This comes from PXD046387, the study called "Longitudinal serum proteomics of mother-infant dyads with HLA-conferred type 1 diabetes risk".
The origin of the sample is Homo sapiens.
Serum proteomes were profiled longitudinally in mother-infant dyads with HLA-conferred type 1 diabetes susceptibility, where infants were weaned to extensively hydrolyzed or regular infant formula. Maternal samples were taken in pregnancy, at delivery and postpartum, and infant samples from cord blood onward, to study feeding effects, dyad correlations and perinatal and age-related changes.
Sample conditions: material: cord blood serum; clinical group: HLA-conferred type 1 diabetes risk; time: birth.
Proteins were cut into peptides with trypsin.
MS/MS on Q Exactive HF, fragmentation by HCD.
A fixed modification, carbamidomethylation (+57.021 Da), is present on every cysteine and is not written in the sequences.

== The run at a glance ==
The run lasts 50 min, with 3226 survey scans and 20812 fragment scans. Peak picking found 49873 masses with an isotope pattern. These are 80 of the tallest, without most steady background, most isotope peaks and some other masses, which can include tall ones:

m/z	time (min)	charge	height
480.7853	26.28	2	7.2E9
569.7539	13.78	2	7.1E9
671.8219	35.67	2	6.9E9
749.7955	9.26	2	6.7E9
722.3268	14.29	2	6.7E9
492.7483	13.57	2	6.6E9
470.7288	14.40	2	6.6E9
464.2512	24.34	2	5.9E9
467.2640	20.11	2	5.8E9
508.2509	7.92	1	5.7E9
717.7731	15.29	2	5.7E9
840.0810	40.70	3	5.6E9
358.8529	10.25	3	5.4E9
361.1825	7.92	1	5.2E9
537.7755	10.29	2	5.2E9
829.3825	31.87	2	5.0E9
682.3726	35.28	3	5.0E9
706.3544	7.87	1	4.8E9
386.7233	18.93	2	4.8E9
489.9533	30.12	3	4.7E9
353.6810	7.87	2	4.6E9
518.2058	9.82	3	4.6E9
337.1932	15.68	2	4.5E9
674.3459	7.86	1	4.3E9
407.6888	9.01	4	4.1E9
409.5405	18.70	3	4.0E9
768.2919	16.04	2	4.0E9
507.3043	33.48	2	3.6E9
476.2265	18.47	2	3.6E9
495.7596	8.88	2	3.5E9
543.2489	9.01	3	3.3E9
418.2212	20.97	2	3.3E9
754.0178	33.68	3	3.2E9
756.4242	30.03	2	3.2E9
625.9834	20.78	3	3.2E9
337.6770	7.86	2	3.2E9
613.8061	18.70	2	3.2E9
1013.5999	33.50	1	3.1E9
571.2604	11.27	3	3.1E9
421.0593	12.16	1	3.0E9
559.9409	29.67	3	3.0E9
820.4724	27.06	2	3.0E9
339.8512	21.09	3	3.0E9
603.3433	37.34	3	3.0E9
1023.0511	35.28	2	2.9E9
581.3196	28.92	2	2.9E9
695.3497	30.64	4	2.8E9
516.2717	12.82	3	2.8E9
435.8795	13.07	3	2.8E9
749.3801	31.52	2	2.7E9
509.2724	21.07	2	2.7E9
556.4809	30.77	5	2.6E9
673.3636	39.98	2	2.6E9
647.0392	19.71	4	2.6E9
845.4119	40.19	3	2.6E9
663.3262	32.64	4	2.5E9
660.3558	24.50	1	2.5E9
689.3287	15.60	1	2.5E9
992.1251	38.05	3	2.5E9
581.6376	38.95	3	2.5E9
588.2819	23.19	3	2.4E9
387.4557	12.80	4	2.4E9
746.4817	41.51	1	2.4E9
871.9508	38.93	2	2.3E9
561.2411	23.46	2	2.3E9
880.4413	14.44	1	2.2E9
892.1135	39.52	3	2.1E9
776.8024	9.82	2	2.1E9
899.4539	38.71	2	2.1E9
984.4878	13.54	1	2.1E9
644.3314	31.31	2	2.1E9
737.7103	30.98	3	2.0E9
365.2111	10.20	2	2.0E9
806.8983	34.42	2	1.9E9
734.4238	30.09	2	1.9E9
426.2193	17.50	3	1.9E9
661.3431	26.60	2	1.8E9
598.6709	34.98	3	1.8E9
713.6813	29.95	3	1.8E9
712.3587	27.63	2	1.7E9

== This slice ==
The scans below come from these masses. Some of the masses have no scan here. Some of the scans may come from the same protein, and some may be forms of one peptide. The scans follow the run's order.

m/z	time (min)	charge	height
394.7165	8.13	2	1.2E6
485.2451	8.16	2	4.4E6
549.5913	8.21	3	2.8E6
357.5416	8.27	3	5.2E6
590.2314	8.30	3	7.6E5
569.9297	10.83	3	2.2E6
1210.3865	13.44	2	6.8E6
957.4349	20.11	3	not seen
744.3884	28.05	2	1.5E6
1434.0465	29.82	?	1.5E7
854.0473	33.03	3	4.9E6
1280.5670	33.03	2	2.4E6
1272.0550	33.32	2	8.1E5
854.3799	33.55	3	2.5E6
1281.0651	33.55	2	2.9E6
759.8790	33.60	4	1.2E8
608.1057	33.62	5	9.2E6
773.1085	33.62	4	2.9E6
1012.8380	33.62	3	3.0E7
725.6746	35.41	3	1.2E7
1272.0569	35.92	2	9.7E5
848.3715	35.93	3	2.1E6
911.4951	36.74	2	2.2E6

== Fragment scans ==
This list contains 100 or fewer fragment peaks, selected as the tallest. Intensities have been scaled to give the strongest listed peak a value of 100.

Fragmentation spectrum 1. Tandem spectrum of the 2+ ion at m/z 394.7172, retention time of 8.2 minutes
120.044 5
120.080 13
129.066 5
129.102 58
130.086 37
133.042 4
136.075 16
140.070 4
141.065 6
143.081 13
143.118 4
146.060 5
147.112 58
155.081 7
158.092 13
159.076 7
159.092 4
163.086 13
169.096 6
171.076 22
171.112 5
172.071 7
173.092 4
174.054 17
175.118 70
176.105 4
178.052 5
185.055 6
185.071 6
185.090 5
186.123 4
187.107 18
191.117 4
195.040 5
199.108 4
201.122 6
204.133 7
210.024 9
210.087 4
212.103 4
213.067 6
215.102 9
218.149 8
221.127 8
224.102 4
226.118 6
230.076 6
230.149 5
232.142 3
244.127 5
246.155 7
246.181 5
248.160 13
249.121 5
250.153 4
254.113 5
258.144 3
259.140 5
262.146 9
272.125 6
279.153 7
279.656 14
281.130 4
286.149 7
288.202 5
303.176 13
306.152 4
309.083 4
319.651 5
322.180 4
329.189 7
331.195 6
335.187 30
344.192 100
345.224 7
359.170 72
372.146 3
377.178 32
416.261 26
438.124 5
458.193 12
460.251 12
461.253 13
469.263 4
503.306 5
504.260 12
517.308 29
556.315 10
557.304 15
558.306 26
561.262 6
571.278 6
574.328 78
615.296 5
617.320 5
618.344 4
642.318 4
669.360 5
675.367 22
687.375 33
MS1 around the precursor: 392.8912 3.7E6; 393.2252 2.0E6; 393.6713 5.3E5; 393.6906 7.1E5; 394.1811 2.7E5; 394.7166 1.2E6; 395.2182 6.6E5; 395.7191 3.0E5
ID: TP(ox)GTLQR
Confidence: fairly confident, 90%
From: ADAMTS-like protein 4 (ADAMTSL4, Q6UY14)
What each peak is: 158.092 y1-NH3 | 175.118 y1 | 187.107 a2 | 215.102 b2 | 244.127 a3 | 250.153 y4-H2O^2+ | 254.113 b3-H2O | 272.125 b3 | 279.153 y5-NH3^2+ | 286.149 y2-NH3 | 303.176 y2 | 335.187 y6-H2O^2+ | 344.192 y6^2+ | 416.261 y3 | 517.308 y4 | 556.315 y5-H2O | 557.304 y5-NH3 | 574.328 y5 | 669.360 y6-H2O | 687.375 y6

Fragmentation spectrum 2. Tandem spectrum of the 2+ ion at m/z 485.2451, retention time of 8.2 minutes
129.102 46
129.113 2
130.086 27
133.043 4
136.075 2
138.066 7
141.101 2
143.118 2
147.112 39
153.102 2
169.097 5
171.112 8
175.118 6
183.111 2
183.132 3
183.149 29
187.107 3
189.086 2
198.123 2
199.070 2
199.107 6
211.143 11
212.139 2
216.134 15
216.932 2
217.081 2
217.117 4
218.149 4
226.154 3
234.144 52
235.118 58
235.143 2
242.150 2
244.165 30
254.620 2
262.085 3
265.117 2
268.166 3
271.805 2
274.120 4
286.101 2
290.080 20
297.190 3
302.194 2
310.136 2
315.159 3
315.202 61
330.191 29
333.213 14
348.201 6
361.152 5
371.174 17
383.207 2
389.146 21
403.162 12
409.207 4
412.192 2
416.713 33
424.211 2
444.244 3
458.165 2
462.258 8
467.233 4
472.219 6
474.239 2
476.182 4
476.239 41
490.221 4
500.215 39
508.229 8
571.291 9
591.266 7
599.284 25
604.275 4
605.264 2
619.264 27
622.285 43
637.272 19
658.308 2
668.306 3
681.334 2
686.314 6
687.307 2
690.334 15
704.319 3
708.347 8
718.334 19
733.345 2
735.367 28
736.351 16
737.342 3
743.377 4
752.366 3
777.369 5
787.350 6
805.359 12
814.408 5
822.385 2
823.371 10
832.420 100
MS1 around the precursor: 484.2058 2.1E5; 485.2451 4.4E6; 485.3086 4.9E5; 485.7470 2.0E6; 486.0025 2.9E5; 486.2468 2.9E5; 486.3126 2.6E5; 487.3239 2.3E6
ID: HPICEVSK
Confidence: confident, 99%
From: Platelet glycoprotein Ib alpha chain (GP1BA, P07359)
What each peak is: 129.102 y1-H2O | 130.086 y1-NH3 | 133.043 Imm-C(cam) | 147.112 y1 | 169.097 internal VS-H2O | 183.149 internal PI-CO | 187.107 internal VS | 211.143 internal PI | 216.134 y2-H2O | 217.117 y2-NH3 | 234.144 y2 | 235.118 b2 | 254.620 b4^2+ | 262.085 internal CE-CO | 274.120 internal IC | 290.080 internal CE | 310.136 b5-H2O^2+ | 315.202 y3-H2O | 330.191 b3-H2O | 333.213 y3 | 348.201 b3 | 371.174 internal PIC | 389.146 internal CEV | 403.162 internal ICE | 412.192 b7^2+ | 416.713 y7^2+ | 444.244 y4-H2O | 462.258 y4 | 476.182 internal CEVS | 476.239 parent-H2O^2+ | 490.221 b4-H2O | 500.215 internal PICE | 508.229 b4 | 599.284 internal PICEV | 604.275 y5-H2O | 605.264 y5-NH3 | 619.264 b5-H2O | 622.285 y5 | 637.272 b5 | 686.314 internal PICEVS | 708.347 a6 | 718.334 b6-H2O | 735.367 y6 | 736.351 b6 | 805.359 b7-H2O | 814.408 y7-H2O | 823.371 b7 | 832.420 y7

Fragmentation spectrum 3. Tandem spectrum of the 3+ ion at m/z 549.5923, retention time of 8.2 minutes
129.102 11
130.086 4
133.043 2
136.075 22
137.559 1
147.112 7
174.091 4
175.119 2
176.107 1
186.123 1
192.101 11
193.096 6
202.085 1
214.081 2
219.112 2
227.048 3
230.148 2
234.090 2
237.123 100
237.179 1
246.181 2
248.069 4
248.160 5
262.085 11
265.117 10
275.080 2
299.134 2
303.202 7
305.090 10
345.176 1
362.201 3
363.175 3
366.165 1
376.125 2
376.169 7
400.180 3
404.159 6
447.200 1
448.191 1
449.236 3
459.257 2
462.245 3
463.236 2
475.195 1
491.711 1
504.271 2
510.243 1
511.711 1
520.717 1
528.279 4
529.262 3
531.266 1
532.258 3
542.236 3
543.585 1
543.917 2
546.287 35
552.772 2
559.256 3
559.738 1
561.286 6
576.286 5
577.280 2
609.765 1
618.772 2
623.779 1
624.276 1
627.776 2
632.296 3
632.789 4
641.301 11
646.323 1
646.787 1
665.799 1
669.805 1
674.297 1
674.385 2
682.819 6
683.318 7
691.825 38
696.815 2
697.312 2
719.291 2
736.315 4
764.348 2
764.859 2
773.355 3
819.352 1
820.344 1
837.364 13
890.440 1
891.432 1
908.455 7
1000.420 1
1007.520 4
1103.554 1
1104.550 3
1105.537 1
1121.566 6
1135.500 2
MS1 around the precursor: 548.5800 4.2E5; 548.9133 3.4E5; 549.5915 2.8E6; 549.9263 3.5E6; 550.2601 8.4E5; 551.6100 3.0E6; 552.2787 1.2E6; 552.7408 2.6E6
ID: TYTCNVD(-h2o)HKPSNTK
Confidence: fairly confident, 85%
From: Immunoglobulin heavy constant gamma 2 (IGHG2, P01859) (or a close relative)
What each peak is: 129.102 y1-H2O | 130.086 y1-NH3 | 133.043 Imm-C(cam) | 136.075 Imm-Y | 147.112 y1 | 230.148 y2-H2O | 234.090 internal TC-CO | 237.123 a2 | 248.160 y2 | 262.085 internal TC | 265.117 b2 | 275.080 internal CN | 299.134 internal PSN | 345.176 y3-NH3 | 362.201 y3 | 363.175 internal D(-h2o)HK | 366.165 b3 | 376.125 internal TCN | 400.180 internal PSNT | 448.191 internal NVD(-h2o)H | 449.236 y4 | 462.245 internal VD(-h2o)HK | 475.195 internal TCNV | 528.279 y5-H2O | 529.262 y5-NH3 | 542.236 b9-H2O^2+ | 543.585 parent-H2O^3+ | 543.917 parent-NH3^3+ | 546.287 y5 | 552.772 y10-NH3^2+ | 561.286 y10^2+ | 632.296 y11-H2O^2+ | 632.789 y11-NH3^2+ | 641.301 y11^2+ | 674.385 y6 | 682.819 y12-H2O^2+ | 683.318 y12-NH3^2+ | 691.825 y12^2+ | 764.348 y13-H2O^2+ | 773.355 y13^2+ | 890.440 y8-H2O | 891.432 y8-NH3 | 908.455 y8 | 1007.520 y9 | 1103.554 y10-H2O | 1121.566 y10

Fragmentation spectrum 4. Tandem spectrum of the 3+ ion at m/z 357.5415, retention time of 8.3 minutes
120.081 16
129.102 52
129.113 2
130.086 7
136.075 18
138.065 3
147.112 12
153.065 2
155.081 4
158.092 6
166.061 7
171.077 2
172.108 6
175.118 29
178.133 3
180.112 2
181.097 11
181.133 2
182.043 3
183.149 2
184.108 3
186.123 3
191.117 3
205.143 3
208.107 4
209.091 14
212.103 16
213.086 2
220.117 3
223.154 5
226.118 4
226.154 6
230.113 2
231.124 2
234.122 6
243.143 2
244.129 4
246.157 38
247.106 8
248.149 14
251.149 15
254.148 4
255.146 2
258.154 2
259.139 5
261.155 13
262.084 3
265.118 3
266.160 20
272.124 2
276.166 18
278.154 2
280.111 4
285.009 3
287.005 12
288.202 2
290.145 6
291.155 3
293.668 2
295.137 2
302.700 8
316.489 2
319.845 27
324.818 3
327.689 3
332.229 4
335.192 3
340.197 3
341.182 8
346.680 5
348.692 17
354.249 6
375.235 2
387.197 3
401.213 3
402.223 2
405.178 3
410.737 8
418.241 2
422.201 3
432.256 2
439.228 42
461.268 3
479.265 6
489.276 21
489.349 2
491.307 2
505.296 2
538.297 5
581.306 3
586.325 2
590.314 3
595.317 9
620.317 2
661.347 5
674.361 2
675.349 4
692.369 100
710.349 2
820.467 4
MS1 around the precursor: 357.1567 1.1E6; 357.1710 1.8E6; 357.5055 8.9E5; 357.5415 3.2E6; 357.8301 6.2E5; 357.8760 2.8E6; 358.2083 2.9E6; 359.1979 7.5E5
ID: LHKPGVYTR
Confidence: confident, 99%
From: Hepatocyte growth factor activator serine protease (HGFAC, Q04756)
What each peak is: 129.113 Imm-R | 136.075 Imm-Y | 158.092 y1-NH3 | 175.118 y1 | 220.117 y3^2+ | 223.154 a2 | 251.149 b2 | 254.148 internal PGV | 258.154 y2-H2O | 259.139 y2-NH3 | 276.166 y2 | 319.845 y8^3+ | 402.223 y7-NH3^2+ | 410.737 y7^2+ | 422.201 y3-NH3 | 439.228 y3 | 479.265 y8^2+ | 538.297 y4 | 595.317 y5 | 674.361 y6-H2O | 675.349 y6-NH3 | 692.369 y6 | 820.467 y7

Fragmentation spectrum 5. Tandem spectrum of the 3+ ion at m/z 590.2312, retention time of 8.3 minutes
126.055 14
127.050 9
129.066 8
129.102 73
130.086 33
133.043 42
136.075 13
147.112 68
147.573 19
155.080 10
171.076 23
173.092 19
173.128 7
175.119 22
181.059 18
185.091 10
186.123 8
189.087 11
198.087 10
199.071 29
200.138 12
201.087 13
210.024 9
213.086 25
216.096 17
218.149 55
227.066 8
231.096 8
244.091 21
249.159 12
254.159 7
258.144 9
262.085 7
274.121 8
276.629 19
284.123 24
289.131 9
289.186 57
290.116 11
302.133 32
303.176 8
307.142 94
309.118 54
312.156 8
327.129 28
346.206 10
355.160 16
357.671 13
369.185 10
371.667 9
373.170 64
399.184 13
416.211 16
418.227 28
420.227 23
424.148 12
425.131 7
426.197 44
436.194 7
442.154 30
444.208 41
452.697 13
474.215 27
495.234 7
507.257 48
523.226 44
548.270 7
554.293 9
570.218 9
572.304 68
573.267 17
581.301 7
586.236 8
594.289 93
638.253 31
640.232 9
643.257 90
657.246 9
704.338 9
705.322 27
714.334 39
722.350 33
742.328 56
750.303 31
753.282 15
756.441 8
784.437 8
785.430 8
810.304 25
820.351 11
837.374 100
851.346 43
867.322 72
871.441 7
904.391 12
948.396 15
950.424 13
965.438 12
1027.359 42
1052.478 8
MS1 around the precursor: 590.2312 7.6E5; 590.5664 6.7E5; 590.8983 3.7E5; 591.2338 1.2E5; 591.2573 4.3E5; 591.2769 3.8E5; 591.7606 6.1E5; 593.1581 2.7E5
ID: RPDGCGVCGGDDSTCR
Confidence: confident, 99%
From: ADAMTS-like protein 4 (ADAMTSL4, Q6UY14)
What each peak is: 133.043 Imm-C(cam) | 175.119 y1 | 254.159 b2 | 369.185 b3 | 371.667 b7^2+ | 436.194 y3 | 523.226 y4 | 586.236 b5 | 638.253 y5 | 643.257 b6 | 714.334 a7 | 742.328 b7 | 753.282 y6 | 810.304 y7 | 867.322 y8 | 1027.359 y9

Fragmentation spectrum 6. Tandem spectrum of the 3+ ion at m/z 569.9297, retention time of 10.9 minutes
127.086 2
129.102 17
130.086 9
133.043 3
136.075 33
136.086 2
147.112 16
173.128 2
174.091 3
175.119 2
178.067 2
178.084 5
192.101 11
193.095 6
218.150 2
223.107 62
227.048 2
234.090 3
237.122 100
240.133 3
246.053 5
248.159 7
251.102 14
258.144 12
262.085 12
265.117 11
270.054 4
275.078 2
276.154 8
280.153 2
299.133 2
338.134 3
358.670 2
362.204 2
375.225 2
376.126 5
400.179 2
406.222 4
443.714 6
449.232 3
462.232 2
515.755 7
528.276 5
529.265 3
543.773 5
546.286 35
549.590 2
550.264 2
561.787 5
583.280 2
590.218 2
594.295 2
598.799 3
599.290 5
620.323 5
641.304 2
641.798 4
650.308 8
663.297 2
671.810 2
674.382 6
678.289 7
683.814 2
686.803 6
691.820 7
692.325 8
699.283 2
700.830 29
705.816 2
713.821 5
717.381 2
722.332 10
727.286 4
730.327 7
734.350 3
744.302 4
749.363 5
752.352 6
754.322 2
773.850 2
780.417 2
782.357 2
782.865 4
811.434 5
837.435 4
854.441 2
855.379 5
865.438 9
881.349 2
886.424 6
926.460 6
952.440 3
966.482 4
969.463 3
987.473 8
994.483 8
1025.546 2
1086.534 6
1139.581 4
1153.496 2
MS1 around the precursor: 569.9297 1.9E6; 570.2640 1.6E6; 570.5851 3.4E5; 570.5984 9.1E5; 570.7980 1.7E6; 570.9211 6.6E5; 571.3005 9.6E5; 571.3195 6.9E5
ID: no confident match

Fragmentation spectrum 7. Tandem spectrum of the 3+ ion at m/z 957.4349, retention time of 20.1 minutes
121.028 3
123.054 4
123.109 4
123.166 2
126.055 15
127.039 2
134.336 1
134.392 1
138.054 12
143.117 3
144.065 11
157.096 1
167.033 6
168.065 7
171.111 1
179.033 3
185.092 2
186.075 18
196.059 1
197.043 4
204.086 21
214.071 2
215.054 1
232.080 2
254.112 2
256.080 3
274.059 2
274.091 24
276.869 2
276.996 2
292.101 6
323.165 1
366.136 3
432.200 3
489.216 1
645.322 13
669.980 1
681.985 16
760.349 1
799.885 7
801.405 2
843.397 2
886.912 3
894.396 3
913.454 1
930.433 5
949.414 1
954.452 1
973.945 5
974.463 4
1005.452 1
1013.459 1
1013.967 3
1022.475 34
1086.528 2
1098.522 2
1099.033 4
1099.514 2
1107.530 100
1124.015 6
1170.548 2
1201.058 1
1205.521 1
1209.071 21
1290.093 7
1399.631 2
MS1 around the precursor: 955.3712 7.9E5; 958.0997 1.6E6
ID: AVPSSSSPQAQALTEDGRPCR and O-linked sugar of composition HexNAc1Hex1NeuAc1 (+656.228 Da), position not fixed by the fragments
Confidence: fairly confident, 90%
From: Hepatocyte growth factor activator serine protease (HGFAC, Q04756)
What each peak is: 138.054 HexNAc fragment oxonium | 143.117 a2 | 144.065 HexNAc fragment oxonium | 157.096 internal PS-CO | 168.065 HexNAc-2H2O oxonium | 171.111 b2 | 185.092 internal PS | 186.075 HexNAc-H2O oxonium | 204.086 HexNAc oxonium | 274.091 NeuAc-H2O oxonium | 292.101 NeuAc oxonium | 323.165 y5^2+ | 366.136 HexHexNAc oxonium | 432.200 y3 | 645.322 y5 | 681.985 y19^3+ | 760.349 y6 | 799.885 y14^2+ | 843.397 y15^2+ | 886.912 y16^2+ | 930.433 y17^2+ | 973.945 y18^2+ | 1013.967 y19-NH3^2+ | 1022.475 y19^2+ | 1107.530 Y0^2+ | 1209.071 Y1^2+

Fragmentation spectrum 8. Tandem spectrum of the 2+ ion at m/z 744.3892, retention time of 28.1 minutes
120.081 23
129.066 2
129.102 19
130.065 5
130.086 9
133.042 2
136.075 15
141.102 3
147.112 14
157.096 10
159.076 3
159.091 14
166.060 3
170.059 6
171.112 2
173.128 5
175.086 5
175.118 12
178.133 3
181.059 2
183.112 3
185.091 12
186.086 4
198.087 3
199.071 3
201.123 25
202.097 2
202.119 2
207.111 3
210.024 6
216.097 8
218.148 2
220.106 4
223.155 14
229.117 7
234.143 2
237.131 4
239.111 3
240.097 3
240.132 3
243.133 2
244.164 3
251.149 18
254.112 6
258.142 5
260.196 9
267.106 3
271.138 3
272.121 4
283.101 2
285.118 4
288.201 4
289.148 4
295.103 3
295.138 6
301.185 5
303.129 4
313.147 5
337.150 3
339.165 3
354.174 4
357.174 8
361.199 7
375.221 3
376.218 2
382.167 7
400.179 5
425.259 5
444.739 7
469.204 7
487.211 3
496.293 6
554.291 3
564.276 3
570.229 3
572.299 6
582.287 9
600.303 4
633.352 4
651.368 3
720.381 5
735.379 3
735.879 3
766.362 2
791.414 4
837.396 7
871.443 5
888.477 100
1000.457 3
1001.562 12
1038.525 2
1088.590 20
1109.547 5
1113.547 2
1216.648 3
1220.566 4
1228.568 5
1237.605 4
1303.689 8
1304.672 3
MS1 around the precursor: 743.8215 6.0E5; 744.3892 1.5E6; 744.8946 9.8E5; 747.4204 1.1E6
ID: HLQAGMQAYIDIK
Confidence: confident, 99%
From: Coagulation factor V (F5, P12259)
What each peak is: 129.102 y1-H2O | 130.086 y1-NH3 | 136.075 Imm-Y | 147.112 y1 | 223.155 a2 | 251.149 b2 | 260.196 y2 | 361.199 b3-H2O | 375.221 y3 | 633.352 y5-H2O | 651.368 y5 | 735.379 parent-H2O^2+ | 735.879 parent-NH3^2+ | 766.362 b7 | 837.396 b8 | 1000.457 b9 | 1038.525 y9 | 1109.547 y10 | 1113.547 b10 | 1228.568 b11 | 1237.605 y11

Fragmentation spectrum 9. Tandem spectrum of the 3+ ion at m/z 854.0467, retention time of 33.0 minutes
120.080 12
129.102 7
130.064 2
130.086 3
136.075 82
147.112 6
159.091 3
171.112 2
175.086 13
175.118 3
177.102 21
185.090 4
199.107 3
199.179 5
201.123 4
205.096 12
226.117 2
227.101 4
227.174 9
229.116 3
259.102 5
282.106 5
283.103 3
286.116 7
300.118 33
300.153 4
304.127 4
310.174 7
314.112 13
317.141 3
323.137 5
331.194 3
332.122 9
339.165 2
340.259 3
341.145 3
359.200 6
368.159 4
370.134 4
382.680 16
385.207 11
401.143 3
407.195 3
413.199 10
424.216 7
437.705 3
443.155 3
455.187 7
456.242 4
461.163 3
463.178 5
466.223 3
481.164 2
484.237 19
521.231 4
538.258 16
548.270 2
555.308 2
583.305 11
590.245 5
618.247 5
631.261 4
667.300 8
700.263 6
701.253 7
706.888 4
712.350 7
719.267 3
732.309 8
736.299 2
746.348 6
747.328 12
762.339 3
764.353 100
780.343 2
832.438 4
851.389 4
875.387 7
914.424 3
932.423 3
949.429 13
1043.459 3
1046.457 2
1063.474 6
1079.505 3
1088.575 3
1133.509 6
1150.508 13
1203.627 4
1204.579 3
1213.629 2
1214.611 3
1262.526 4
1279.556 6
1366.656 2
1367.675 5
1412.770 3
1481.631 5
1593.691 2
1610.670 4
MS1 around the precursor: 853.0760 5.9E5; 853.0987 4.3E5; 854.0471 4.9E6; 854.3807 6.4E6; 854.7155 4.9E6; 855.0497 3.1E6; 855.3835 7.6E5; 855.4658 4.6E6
ID: GFYPSDISVEWESNGQPENNYK
Confidence: confident, 99%
From: Immunoglobulin heavy constant gamma 2 (IGHG2, P01859)
What each peak is: 120.080 Imm-F | 129.102 y1-H2O | 130.086 y1-NH3 | 136.075 Imm-Y | 147.112 y1 | 159.091 Imm-W | 177.102 a2 | 185.090 internal PS | 199.107 internal PE-CO | 201.123 internal IS | 205.096 b2 | 226.117 internal QP | 227.101 internal PE | 229.116 internal DI | 259.102 internal SNG | 282.106 internal PSD-H2O | 300.118 internal PSD | 310.174 y2 | 341.145 internal PEN | 368.159 b3 | 382.680 y6^2+ | 407.195 y3-NH3 | 413.199 internal PSDI | 424.216 y3 | 437.705 y7-H2O^2+ | 455.187 internal PENN | 463.178 internal YPSD | 521.231 y4-NH3 | 538.258 y4 | 618.247 internal PENNY | 667.300 y5 | 746.348 y6-H2O | 747.328 y6-NH3 | 762.339 b7-H2O | 764.353 y6 | 875.387 y7-NH3 | 949.429 y8 | 1046.457 y9-NH3 | 1063.474 y9 | 1150.508 y10 | 1262.526 y11-NH3 | 1279.556 y11 | 1593.691 b14-H2O

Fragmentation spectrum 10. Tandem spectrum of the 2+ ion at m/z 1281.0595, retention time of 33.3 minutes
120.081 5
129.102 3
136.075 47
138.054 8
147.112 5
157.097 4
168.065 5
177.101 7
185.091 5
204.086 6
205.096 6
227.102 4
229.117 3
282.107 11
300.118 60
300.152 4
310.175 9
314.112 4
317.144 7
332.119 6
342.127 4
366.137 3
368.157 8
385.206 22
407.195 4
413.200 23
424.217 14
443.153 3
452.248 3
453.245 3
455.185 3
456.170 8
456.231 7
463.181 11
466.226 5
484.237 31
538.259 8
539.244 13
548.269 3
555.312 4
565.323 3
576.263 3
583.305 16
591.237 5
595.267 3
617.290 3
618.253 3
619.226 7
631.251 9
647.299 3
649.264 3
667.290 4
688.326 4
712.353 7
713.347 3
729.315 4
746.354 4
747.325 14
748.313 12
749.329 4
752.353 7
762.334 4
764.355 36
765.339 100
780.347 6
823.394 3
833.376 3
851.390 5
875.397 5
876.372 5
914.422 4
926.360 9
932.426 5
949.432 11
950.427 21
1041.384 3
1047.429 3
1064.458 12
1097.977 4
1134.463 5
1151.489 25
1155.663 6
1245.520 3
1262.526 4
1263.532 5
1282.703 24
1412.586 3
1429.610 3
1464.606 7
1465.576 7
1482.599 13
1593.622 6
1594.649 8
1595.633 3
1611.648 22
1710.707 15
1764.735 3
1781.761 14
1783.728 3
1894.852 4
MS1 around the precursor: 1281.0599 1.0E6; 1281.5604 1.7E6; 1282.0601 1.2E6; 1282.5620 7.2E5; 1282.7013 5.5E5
Against scan 9, this peptide measures about 0.99 Da heavier. Recurring here: scan 9's b2, b3, y1, y2 and y3. Shifted by that mass: scan 9's y4 to 539.244, y6 to 765.339, y8 to 950.427, y9 to 1064.458, y10 to 1151.489.
ID: GFYPSDISVEWESNGQPEN(deam)NYK
Confidence: fairly confident, 85%
Lower-ranked matches: GFYPSDISVEWESN(deam)GQPENNYK (doubtful, 5%)
Same sequence; the site is what is uncertain.
From: Immunoglobulin heavy constant gamma 2 (IGHG2, P01859)
What each peak is, taking the likeliest candidate: 120.081 Imm-F | 129.102 y1-H2O | 136.075 Imm-Y | 147.112 y1 | 157.097 internal PS-CO | 177.101 a2 | 185.091 internal PS | 205.096 b2 | 227.102 internal PE | 229.117 internal DI | 282.107 internal PSD-H2O | 300.118 internal PSD | 310.175 y2 | 342.127 internal PEN(deam) | 368.157 b3 | 407.195 y3-NH3 | 413.200 internal PSDI | 424.217 y3 | 456.170 internal PEN(deam)N | 463.181 internal YPSD | 539.244 y4 | 649.264 b6-H2O | 747.325 y6-H2O | 748.313 y6-NH3 | 752.353 a7 | 762.334 b7-H2O | 765.339 y6 | 780.347 b7 | 875.397 y7-H2O | 876.372 y7-NH3 | 950.427 y8 | 1047.429 y9-NH3 | 1064.458 y9 | 1134.463 y10-NH3 | 1151.489 y10 | 1262.526 y11-H2O | 1263.532 y11-H2O isotope | 1594.649 b14-NH3 | 1764.735 y15-NH3 | 1781.761 y15 | 1894.852 y16

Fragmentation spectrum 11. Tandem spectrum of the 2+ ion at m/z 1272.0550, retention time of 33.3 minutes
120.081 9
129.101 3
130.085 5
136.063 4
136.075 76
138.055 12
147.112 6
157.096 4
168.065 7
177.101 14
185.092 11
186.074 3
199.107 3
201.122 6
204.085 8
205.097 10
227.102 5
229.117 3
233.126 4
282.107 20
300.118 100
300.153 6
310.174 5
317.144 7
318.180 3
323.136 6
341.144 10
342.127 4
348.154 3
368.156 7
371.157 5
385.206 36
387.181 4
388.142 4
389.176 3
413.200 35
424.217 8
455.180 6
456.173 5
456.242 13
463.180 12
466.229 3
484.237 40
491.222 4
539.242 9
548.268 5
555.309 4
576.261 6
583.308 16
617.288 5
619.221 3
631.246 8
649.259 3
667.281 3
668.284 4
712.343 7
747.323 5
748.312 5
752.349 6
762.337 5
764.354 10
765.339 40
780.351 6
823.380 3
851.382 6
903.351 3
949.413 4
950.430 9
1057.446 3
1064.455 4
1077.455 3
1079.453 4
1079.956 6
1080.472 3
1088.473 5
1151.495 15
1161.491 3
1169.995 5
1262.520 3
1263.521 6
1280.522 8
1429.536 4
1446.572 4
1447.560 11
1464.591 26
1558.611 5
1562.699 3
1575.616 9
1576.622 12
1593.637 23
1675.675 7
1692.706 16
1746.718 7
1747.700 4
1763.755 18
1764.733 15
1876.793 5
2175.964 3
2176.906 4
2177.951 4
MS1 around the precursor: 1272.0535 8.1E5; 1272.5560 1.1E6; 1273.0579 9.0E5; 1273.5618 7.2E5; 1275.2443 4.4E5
ID: GFYPSDISVEWESN(-nh3)GQPENNYK
Confidence: doubtful, 25%
Lower-ranked matches: GFYPSDISVEWESNGQ(-nh3)PENNYK (doubtful, 10%)
Same sequence; the site is what is uncertain.
From: Immunoglobulin heavy constant gamma 2 (IGHG2, P01859), if the peptide is right
What each peak is, taking the likeliest candidate: 120.081 Imm-F | 129.101 y1-H2O | 130.085 y1-NH3 | 136.075 Imm-Y | 147.112 y1 | 177.101 a2 | 205.097 b2 | 282.107 internal PSD-H2O | 300.118 internal PSD | 310.174 y2 | 323.136 internal PEN-H2O | 341.144 internal PEN | 348.154 internal YPS | 368.156 b3 | 413.200 internal PSDI | 424.217 y3 | 463.180 internal YPSD | 649.259 b6-H2O | 747.323 y6-NH3 | 762.337 b7-H2O | 764.354 y6 | 780.351 b7 | 1079.956 y19-NH3^2+ | 1088.473 y19^2+ | 1161.491 y20-NH3^2+ | 1169.995 y20^2+ | 1262.520 y11 | 1263.521 parent-NH3^2+ | 1746.718 y15-NH3 | 1763.755 y15 | 1876.793 b17

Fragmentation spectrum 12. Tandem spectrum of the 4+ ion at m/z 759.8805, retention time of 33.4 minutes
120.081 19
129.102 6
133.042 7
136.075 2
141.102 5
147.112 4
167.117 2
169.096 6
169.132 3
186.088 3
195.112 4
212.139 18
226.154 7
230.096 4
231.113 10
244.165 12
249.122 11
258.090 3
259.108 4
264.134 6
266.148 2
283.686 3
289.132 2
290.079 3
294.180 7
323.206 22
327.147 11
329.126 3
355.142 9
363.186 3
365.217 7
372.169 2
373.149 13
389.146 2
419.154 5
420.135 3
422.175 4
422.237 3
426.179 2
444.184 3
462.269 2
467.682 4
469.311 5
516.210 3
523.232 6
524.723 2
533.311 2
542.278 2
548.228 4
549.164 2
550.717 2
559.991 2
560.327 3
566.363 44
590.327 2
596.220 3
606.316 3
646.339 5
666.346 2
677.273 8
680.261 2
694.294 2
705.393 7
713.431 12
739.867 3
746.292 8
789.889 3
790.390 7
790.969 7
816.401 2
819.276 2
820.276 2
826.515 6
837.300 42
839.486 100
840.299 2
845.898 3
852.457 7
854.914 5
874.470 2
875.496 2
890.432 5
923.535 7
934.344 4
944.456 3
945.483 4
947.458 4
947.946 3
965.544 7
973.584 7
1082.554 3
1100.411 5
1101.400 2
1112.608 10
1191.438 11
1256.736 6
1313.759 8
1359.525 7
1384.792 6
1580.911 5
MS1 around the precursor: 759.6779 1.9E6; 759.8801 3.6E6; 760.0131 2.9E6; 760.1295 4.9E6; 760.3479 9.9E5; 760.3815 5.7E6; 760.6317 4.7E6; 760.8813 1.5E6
ID: KCCVECPPCPAPPVAGPSVFLFPPKPK
Confidence: confident, 99%
From: Immunoglobulin heavy constant gamma 2 (IGHG2, P01859)
What each peak is: 120.081 Imm-F | 129.102 y1-H2O | 133.042 Imm-C(cam) | 141.102 internal PA-CO | 147.112 y1 | 167.117 internal PP-CO | 169.096 internal PA | 195.112 internal PP | 226.154 y2-H2O | 230.096 internal CP-CO | 244.165 y2 | 258.090 internal CP | 266.148 internal PAP | 283.686 y5^2+ | 289.132 b2 | 290.079 internal EC | 294.180 internal PPV | 323.206 internal PPK | 329.126 internal CPA | 355.142 internal CPP | 365.217 internal APPV | 389.146 internal CVE | 419.154 b6^2+ | 420.135 internal CCV | 422.237 internal PPVAG | 426.179 internal PCPA | 462.269 y13^3+ | 467.682 b7^2+ | 469.311 y4 | 516.210 b8^2+ | 523.232 internal PPCPA | 548.228 b4 | 559.991 y16^3+ | 560.327 y16^3+ isotope | 566.363 y5 | 596.220 b9^2+ | 677.273 b5 | 680.261 b11^2+ | 713.431 y6 | 820.276 b6-NH3 | 826.515 y7 | 837.300 b6 | 839.486 y16^2+ | 923.535 y18^2+ | 973.584 y8 | 1191.438 b9 | 1256.736 y11 | 1313.759 y12 | 1359.525 b11 | 1384.792 y13 | 1580.911 y15

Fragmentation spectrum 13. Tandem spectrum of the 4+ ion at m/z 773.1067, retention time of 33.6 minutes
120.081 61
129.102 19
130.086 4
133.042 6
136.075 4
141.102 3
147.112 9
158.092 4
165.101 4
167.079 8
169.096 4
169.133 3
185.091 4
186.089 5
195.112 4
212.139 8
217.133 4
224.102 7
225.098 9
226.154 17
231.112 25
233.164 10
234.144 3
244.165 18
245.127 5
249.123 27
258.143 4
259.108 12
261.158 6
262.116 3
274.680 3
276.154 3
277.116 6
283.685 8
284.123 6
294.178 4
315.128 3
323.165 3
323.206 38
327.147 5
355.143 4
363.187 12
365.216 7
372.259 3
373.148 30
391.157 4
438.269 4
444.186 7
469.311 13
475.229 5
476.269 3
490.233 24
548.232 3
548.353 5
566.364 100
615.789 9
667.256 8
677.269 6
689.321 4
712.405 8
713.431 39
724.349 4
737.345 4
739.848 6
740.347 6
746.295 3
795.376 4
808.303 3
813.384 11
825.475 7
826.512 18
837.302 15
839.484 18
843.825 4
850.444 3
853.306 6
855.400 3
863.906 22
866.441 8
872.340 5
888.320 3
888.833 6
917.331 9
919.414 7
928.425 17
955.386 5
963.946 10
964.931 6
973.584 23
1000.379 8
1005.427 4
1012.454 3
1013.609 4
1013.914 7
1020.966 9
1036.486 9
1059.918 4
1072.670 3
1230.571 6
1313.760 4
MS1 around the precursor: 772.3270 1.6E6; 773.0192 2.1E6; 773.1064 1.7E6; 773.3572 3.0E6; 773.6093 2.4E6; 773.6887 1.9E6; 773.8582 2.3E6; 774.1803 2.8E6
ID: no peptide assigned

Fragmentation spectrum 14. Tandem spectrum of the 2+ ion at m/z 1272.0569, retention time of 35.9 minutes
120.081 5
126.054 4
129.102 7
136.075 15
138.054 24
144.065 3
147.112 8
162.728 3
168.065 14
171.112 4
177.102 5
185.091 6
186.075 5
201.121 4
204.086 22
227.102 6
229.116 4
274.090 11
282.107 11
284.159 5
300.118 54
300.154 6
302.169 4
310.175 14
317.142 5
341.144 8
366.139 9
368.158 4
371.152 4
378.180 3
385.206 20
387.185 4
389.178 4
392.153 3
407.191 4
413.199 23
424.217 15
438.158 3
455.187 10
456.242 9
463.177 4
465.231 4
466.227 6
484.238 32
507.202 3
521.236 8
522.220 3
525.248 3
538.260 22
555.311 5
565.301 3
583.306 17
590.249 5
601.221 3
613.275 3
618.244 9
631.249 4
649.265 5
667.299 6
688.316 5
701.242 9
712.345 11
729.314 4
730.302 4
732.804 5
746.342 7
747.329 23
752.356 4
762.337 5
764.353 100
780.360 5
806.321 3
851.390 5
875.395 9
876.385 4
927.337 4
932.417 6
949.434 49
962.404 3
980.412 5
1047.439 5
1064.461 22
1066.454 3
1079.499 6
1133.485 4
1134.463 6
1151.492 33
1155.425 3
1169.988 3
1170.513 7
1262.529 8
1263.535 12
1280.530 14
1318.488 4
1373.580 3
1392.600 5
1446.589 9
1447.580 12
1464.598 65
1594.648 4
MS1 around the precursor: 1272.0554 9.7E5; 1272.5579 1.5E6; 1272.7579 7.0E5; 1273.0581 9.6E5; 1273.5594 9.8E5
Relative to scan 9, this peptide measures about 17.02 Da lighter. The peaks in common include scan 9's b3, y1, y2, y3, y4, y5, y6 and y8. Moved by the same mass: that scan's y10 to 1133.485, y11 to 1262.529.
ID: GFYPSDISVEWESN(-nh3)GQPENNYK
Confidence: leaning, 65%
Lower-ranked matches: GFYPSDISVEWESNGQ(-nh3)PENNYK (doubtful, 5%)
Same sequence; the site is what is uncertain.
From: Immunoglobulin heavy constant gamma 2 (IGHG2, P01859), if the peptide is right
What each peak is, taking the likeliest candidate: 120.081 Imm-F | 129.102 y1-H2O | 136.075 Imm-Y | 147.112 y1 | 177.102 a2 | 282.107 internal PSD-H2O | 300.118 internal PSD | 310.175 y2 | 341.144 internal PEN | 368.158 b3 | 392.153 internal NNY | 407.191 y3-NH3 | 413.199 internal PSDI | 424.217 y3 | 455.187 internal PENN | 463.177 internal YPSD | 521.236 y4-NH3 | 538.260 y4 | 649.265 b6-H2O | 667.299 y5 | 746.342 y6-H2O | 747.329 y6-NH3 | 752.356 a7 | 762.337 b7-H2O | 764.353 y6 | 780.360 b7 | 875.395 y7-NH3 | 932.417 y8-NH3 | 949.434 y8 | 1133.485 y10 | 1169.988 y20^2+ | 1262.529 y11 | 1263.535 parent-NH3^2+ | 1392.600 b12-H2O | 1594.648 b14

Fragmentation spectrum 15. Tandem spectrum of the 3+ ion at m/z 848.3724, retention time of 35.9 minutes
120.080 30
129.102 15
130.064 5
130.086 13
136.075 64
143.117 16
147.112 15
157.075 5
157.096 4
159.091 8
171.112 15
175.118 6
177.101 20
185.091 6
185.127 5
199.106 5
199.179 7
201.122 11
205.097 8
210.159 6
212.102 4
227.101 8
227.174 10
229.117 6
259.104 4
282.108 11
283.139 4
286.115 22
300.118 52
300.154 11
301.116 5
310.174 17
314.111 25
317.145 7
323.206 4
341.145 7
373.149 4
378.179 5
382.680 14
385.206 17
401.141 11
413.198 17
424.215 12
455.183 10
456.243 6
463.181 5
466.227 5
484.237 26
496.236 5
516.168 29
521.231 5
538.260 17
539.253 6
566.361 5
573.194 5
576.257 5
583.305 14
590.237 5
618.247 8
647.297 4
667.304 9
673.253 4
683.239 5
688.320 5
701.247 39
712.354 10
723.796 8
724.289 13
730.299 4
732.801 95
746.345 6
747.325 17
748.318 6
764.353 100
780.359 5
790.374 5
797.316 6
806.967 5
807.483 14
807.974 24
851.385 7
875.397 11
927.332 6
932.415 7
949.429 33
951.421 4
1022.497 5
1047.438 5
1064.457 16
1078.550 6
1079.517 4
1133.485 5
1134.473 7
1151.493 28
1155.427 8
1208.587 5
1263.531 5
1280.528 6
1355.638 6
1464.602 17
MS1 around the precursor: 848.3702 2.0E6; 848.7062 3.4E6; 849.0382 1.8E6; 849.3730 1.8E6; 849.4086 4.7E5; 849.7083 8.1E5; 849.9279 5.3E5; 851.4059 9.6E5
Relative to scan 9, this peptide measures about 17.02 Da lighter. Recurring here: scan 9's y1, y2, y3, y4, y5, y6, y6^2+ and y8. Moved by the same mass: that scan's y10 to 1133.485.
ID: GFYPSDISVEWESN(-nh3)GQPENNYK
Confidence: leaning, 65%
Lower-ranked matches: GFYPSDISVEWESNGQ(-nh3)PENNYK (doubtful, 10%)
Same sequence; the site is what is uncertain.
From: Immunoglobulin heavy constant gamma 2 (IGHG2, P01859), if the peptide is right
What each peak is, taking the likeliest candidate: 120.080 Imm-F | 129.102 y1-H2O | 130.086 y1-NH3 | 136.075 Imm-Y | 147.112 y1 | 159.091 Imm-W | 177.101 a2 | 205.097 b2 | 282.108 internal PSD-H2O | 283.139 internal GQP | 300.118 internal PSD | 310.174 y2 | 341.145 internal PEN | 382.680 y6^2+ | 413.198 internal PSDI | 424.215 y3 | 455.183 internal PENN | 463.181 internal YPSD | 521.231 y4-NH3 | 538.260 y4 | 618.247 internal PENNY | 667.304 y5 | 746.345 y6-H2O | 747.325 y6-NH3 | 764.353 y6 | 780.359 b7 | 875.397 y7-NH3 | 932.415 y8-NH3 | 949.429 y8 | 1133.485 y10

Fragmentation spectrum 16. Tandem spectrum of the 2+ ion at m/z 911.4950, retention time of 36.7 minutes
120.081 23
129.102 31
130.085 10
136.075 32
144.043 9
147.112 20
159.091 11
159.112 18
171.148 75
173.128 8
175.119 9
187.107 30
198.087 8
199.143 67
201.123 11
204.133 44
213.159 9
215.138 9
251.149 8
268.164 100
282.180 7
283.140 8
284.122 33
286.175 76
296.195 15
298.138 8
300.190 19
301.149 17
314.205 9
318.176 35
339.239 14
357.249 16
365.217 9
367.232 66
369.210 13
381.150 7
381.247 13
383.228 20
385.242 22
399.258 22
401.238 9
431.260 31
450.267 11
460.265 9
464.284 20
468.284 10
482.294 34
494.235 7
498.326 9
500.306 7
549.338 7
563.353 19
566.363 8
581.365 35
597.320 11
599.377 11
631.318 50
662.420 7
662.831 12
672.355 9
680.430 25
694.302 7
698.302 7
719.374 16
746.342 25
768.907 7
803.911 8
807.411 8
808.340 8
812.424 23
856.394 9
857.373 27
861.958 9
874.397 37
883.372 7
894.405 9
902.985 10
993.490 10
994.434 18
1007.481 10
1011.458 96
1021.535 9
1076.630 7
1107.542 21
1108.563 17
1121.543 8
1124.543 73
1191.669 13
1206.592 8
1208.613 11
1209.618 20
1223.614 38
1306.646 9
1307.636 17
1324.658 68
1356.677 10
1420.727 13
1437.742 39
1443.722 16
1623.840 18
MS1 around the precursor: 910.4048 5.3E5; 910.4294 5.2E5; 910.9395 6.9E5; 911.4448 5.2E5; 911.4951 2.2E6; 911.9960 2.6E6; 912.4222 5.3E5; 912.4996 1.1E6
ID: no peptide assigned

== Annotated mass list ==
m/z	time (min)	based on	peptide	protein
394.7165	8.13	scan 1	TP(ox)GTLQR	ADAMTSL4
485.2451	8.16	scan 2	HPICEVSK	GP1BA
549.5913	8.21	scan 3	TYTCNVD(-h2o)HKPSNTK	IGHG2 (or a close relative)
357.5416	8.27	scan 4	LHKPGVYTR	HGFAC
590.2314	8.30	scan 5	RPDGCGVCGGDDSTCR	ADAMTSL4
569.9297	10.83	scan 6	unknown	-
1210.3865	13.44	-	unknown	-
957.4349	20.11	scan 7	AVPSSSSPQAQALTEDGRPCR, carrying O-linked sugar of composition HexNAc1Hex1NeuAc1 (+656.228 Da) at an undetermined site	HGFAC
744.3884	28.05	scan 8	HLQAGMQAYIDIK	F5
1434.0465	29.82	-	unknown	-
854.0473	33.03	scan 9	GFYPSDISVEWESNGQPENNYK	IGHG2
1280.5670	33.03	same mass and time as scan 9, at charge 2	GFYPSDISVEWESNGQPENNYK	IGHG2
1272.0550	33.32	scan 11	GFYPSDISVEWESN(-nh3)GQPENNYK (only a guess)	IGHG2, if the peptide is right
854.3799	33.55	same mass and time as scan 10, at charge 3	GFYPSDISVEWESNGQPEN(deam)NYK (site uncertain)	IGHG2
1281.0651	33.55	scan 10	GFYPSDISVEWESNGQPEN(deam)NYK (site uncertain)	IGHG2
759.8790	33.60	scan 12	KCCVECPPCPAPPVAGPSVFLFPPKPK	IGHG2
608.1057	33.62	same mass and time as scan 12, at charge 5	KCCVECPPCPAPPVAGPSVFLFPPKPK	IGHG2
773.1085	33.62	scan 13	unknown	-
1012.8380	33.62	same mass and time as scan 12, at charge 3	KCCVECPPCPAPPVAGPSVFLFPPKPK	IGHG2
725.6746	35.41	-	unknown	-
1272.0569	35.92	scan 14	GFYPSDISVEWESN(-nh3)GQPENNYK (uncertain)	IGHG2, if the peptide is right
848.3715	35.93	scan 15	GFYPSDISVEWESN(-nh3)GQPENNYK (uncertain)	IGHG2, if the peptide is right
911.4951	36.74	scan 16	unknown	-

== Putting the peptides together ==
- Scans 1 and 5: 2 peptides of ADAMTS-like protein 4 (ADAMTSL4, Q6UY14). These scans cover residues 470-485 and 638-644 of its 1074 residues.
- Scans 3, 9, 10 and 12: 3 peptides of Immunoglobulin heavy constant gamma 2 (IGHG2, P01859). These scans cover residues 80-93, 101-127 and 250-271 of its 395 residues. 1 of the peptides could also come from a close relative. Scans 11, 14 and 15 may belong here too.
- Scans 4 and 7: 2 peptides of Hepatocyte growth factor activator serine protease (HGFAC, Q04756). These scans cover residues 89-109 and 625-633 of its 655 residues.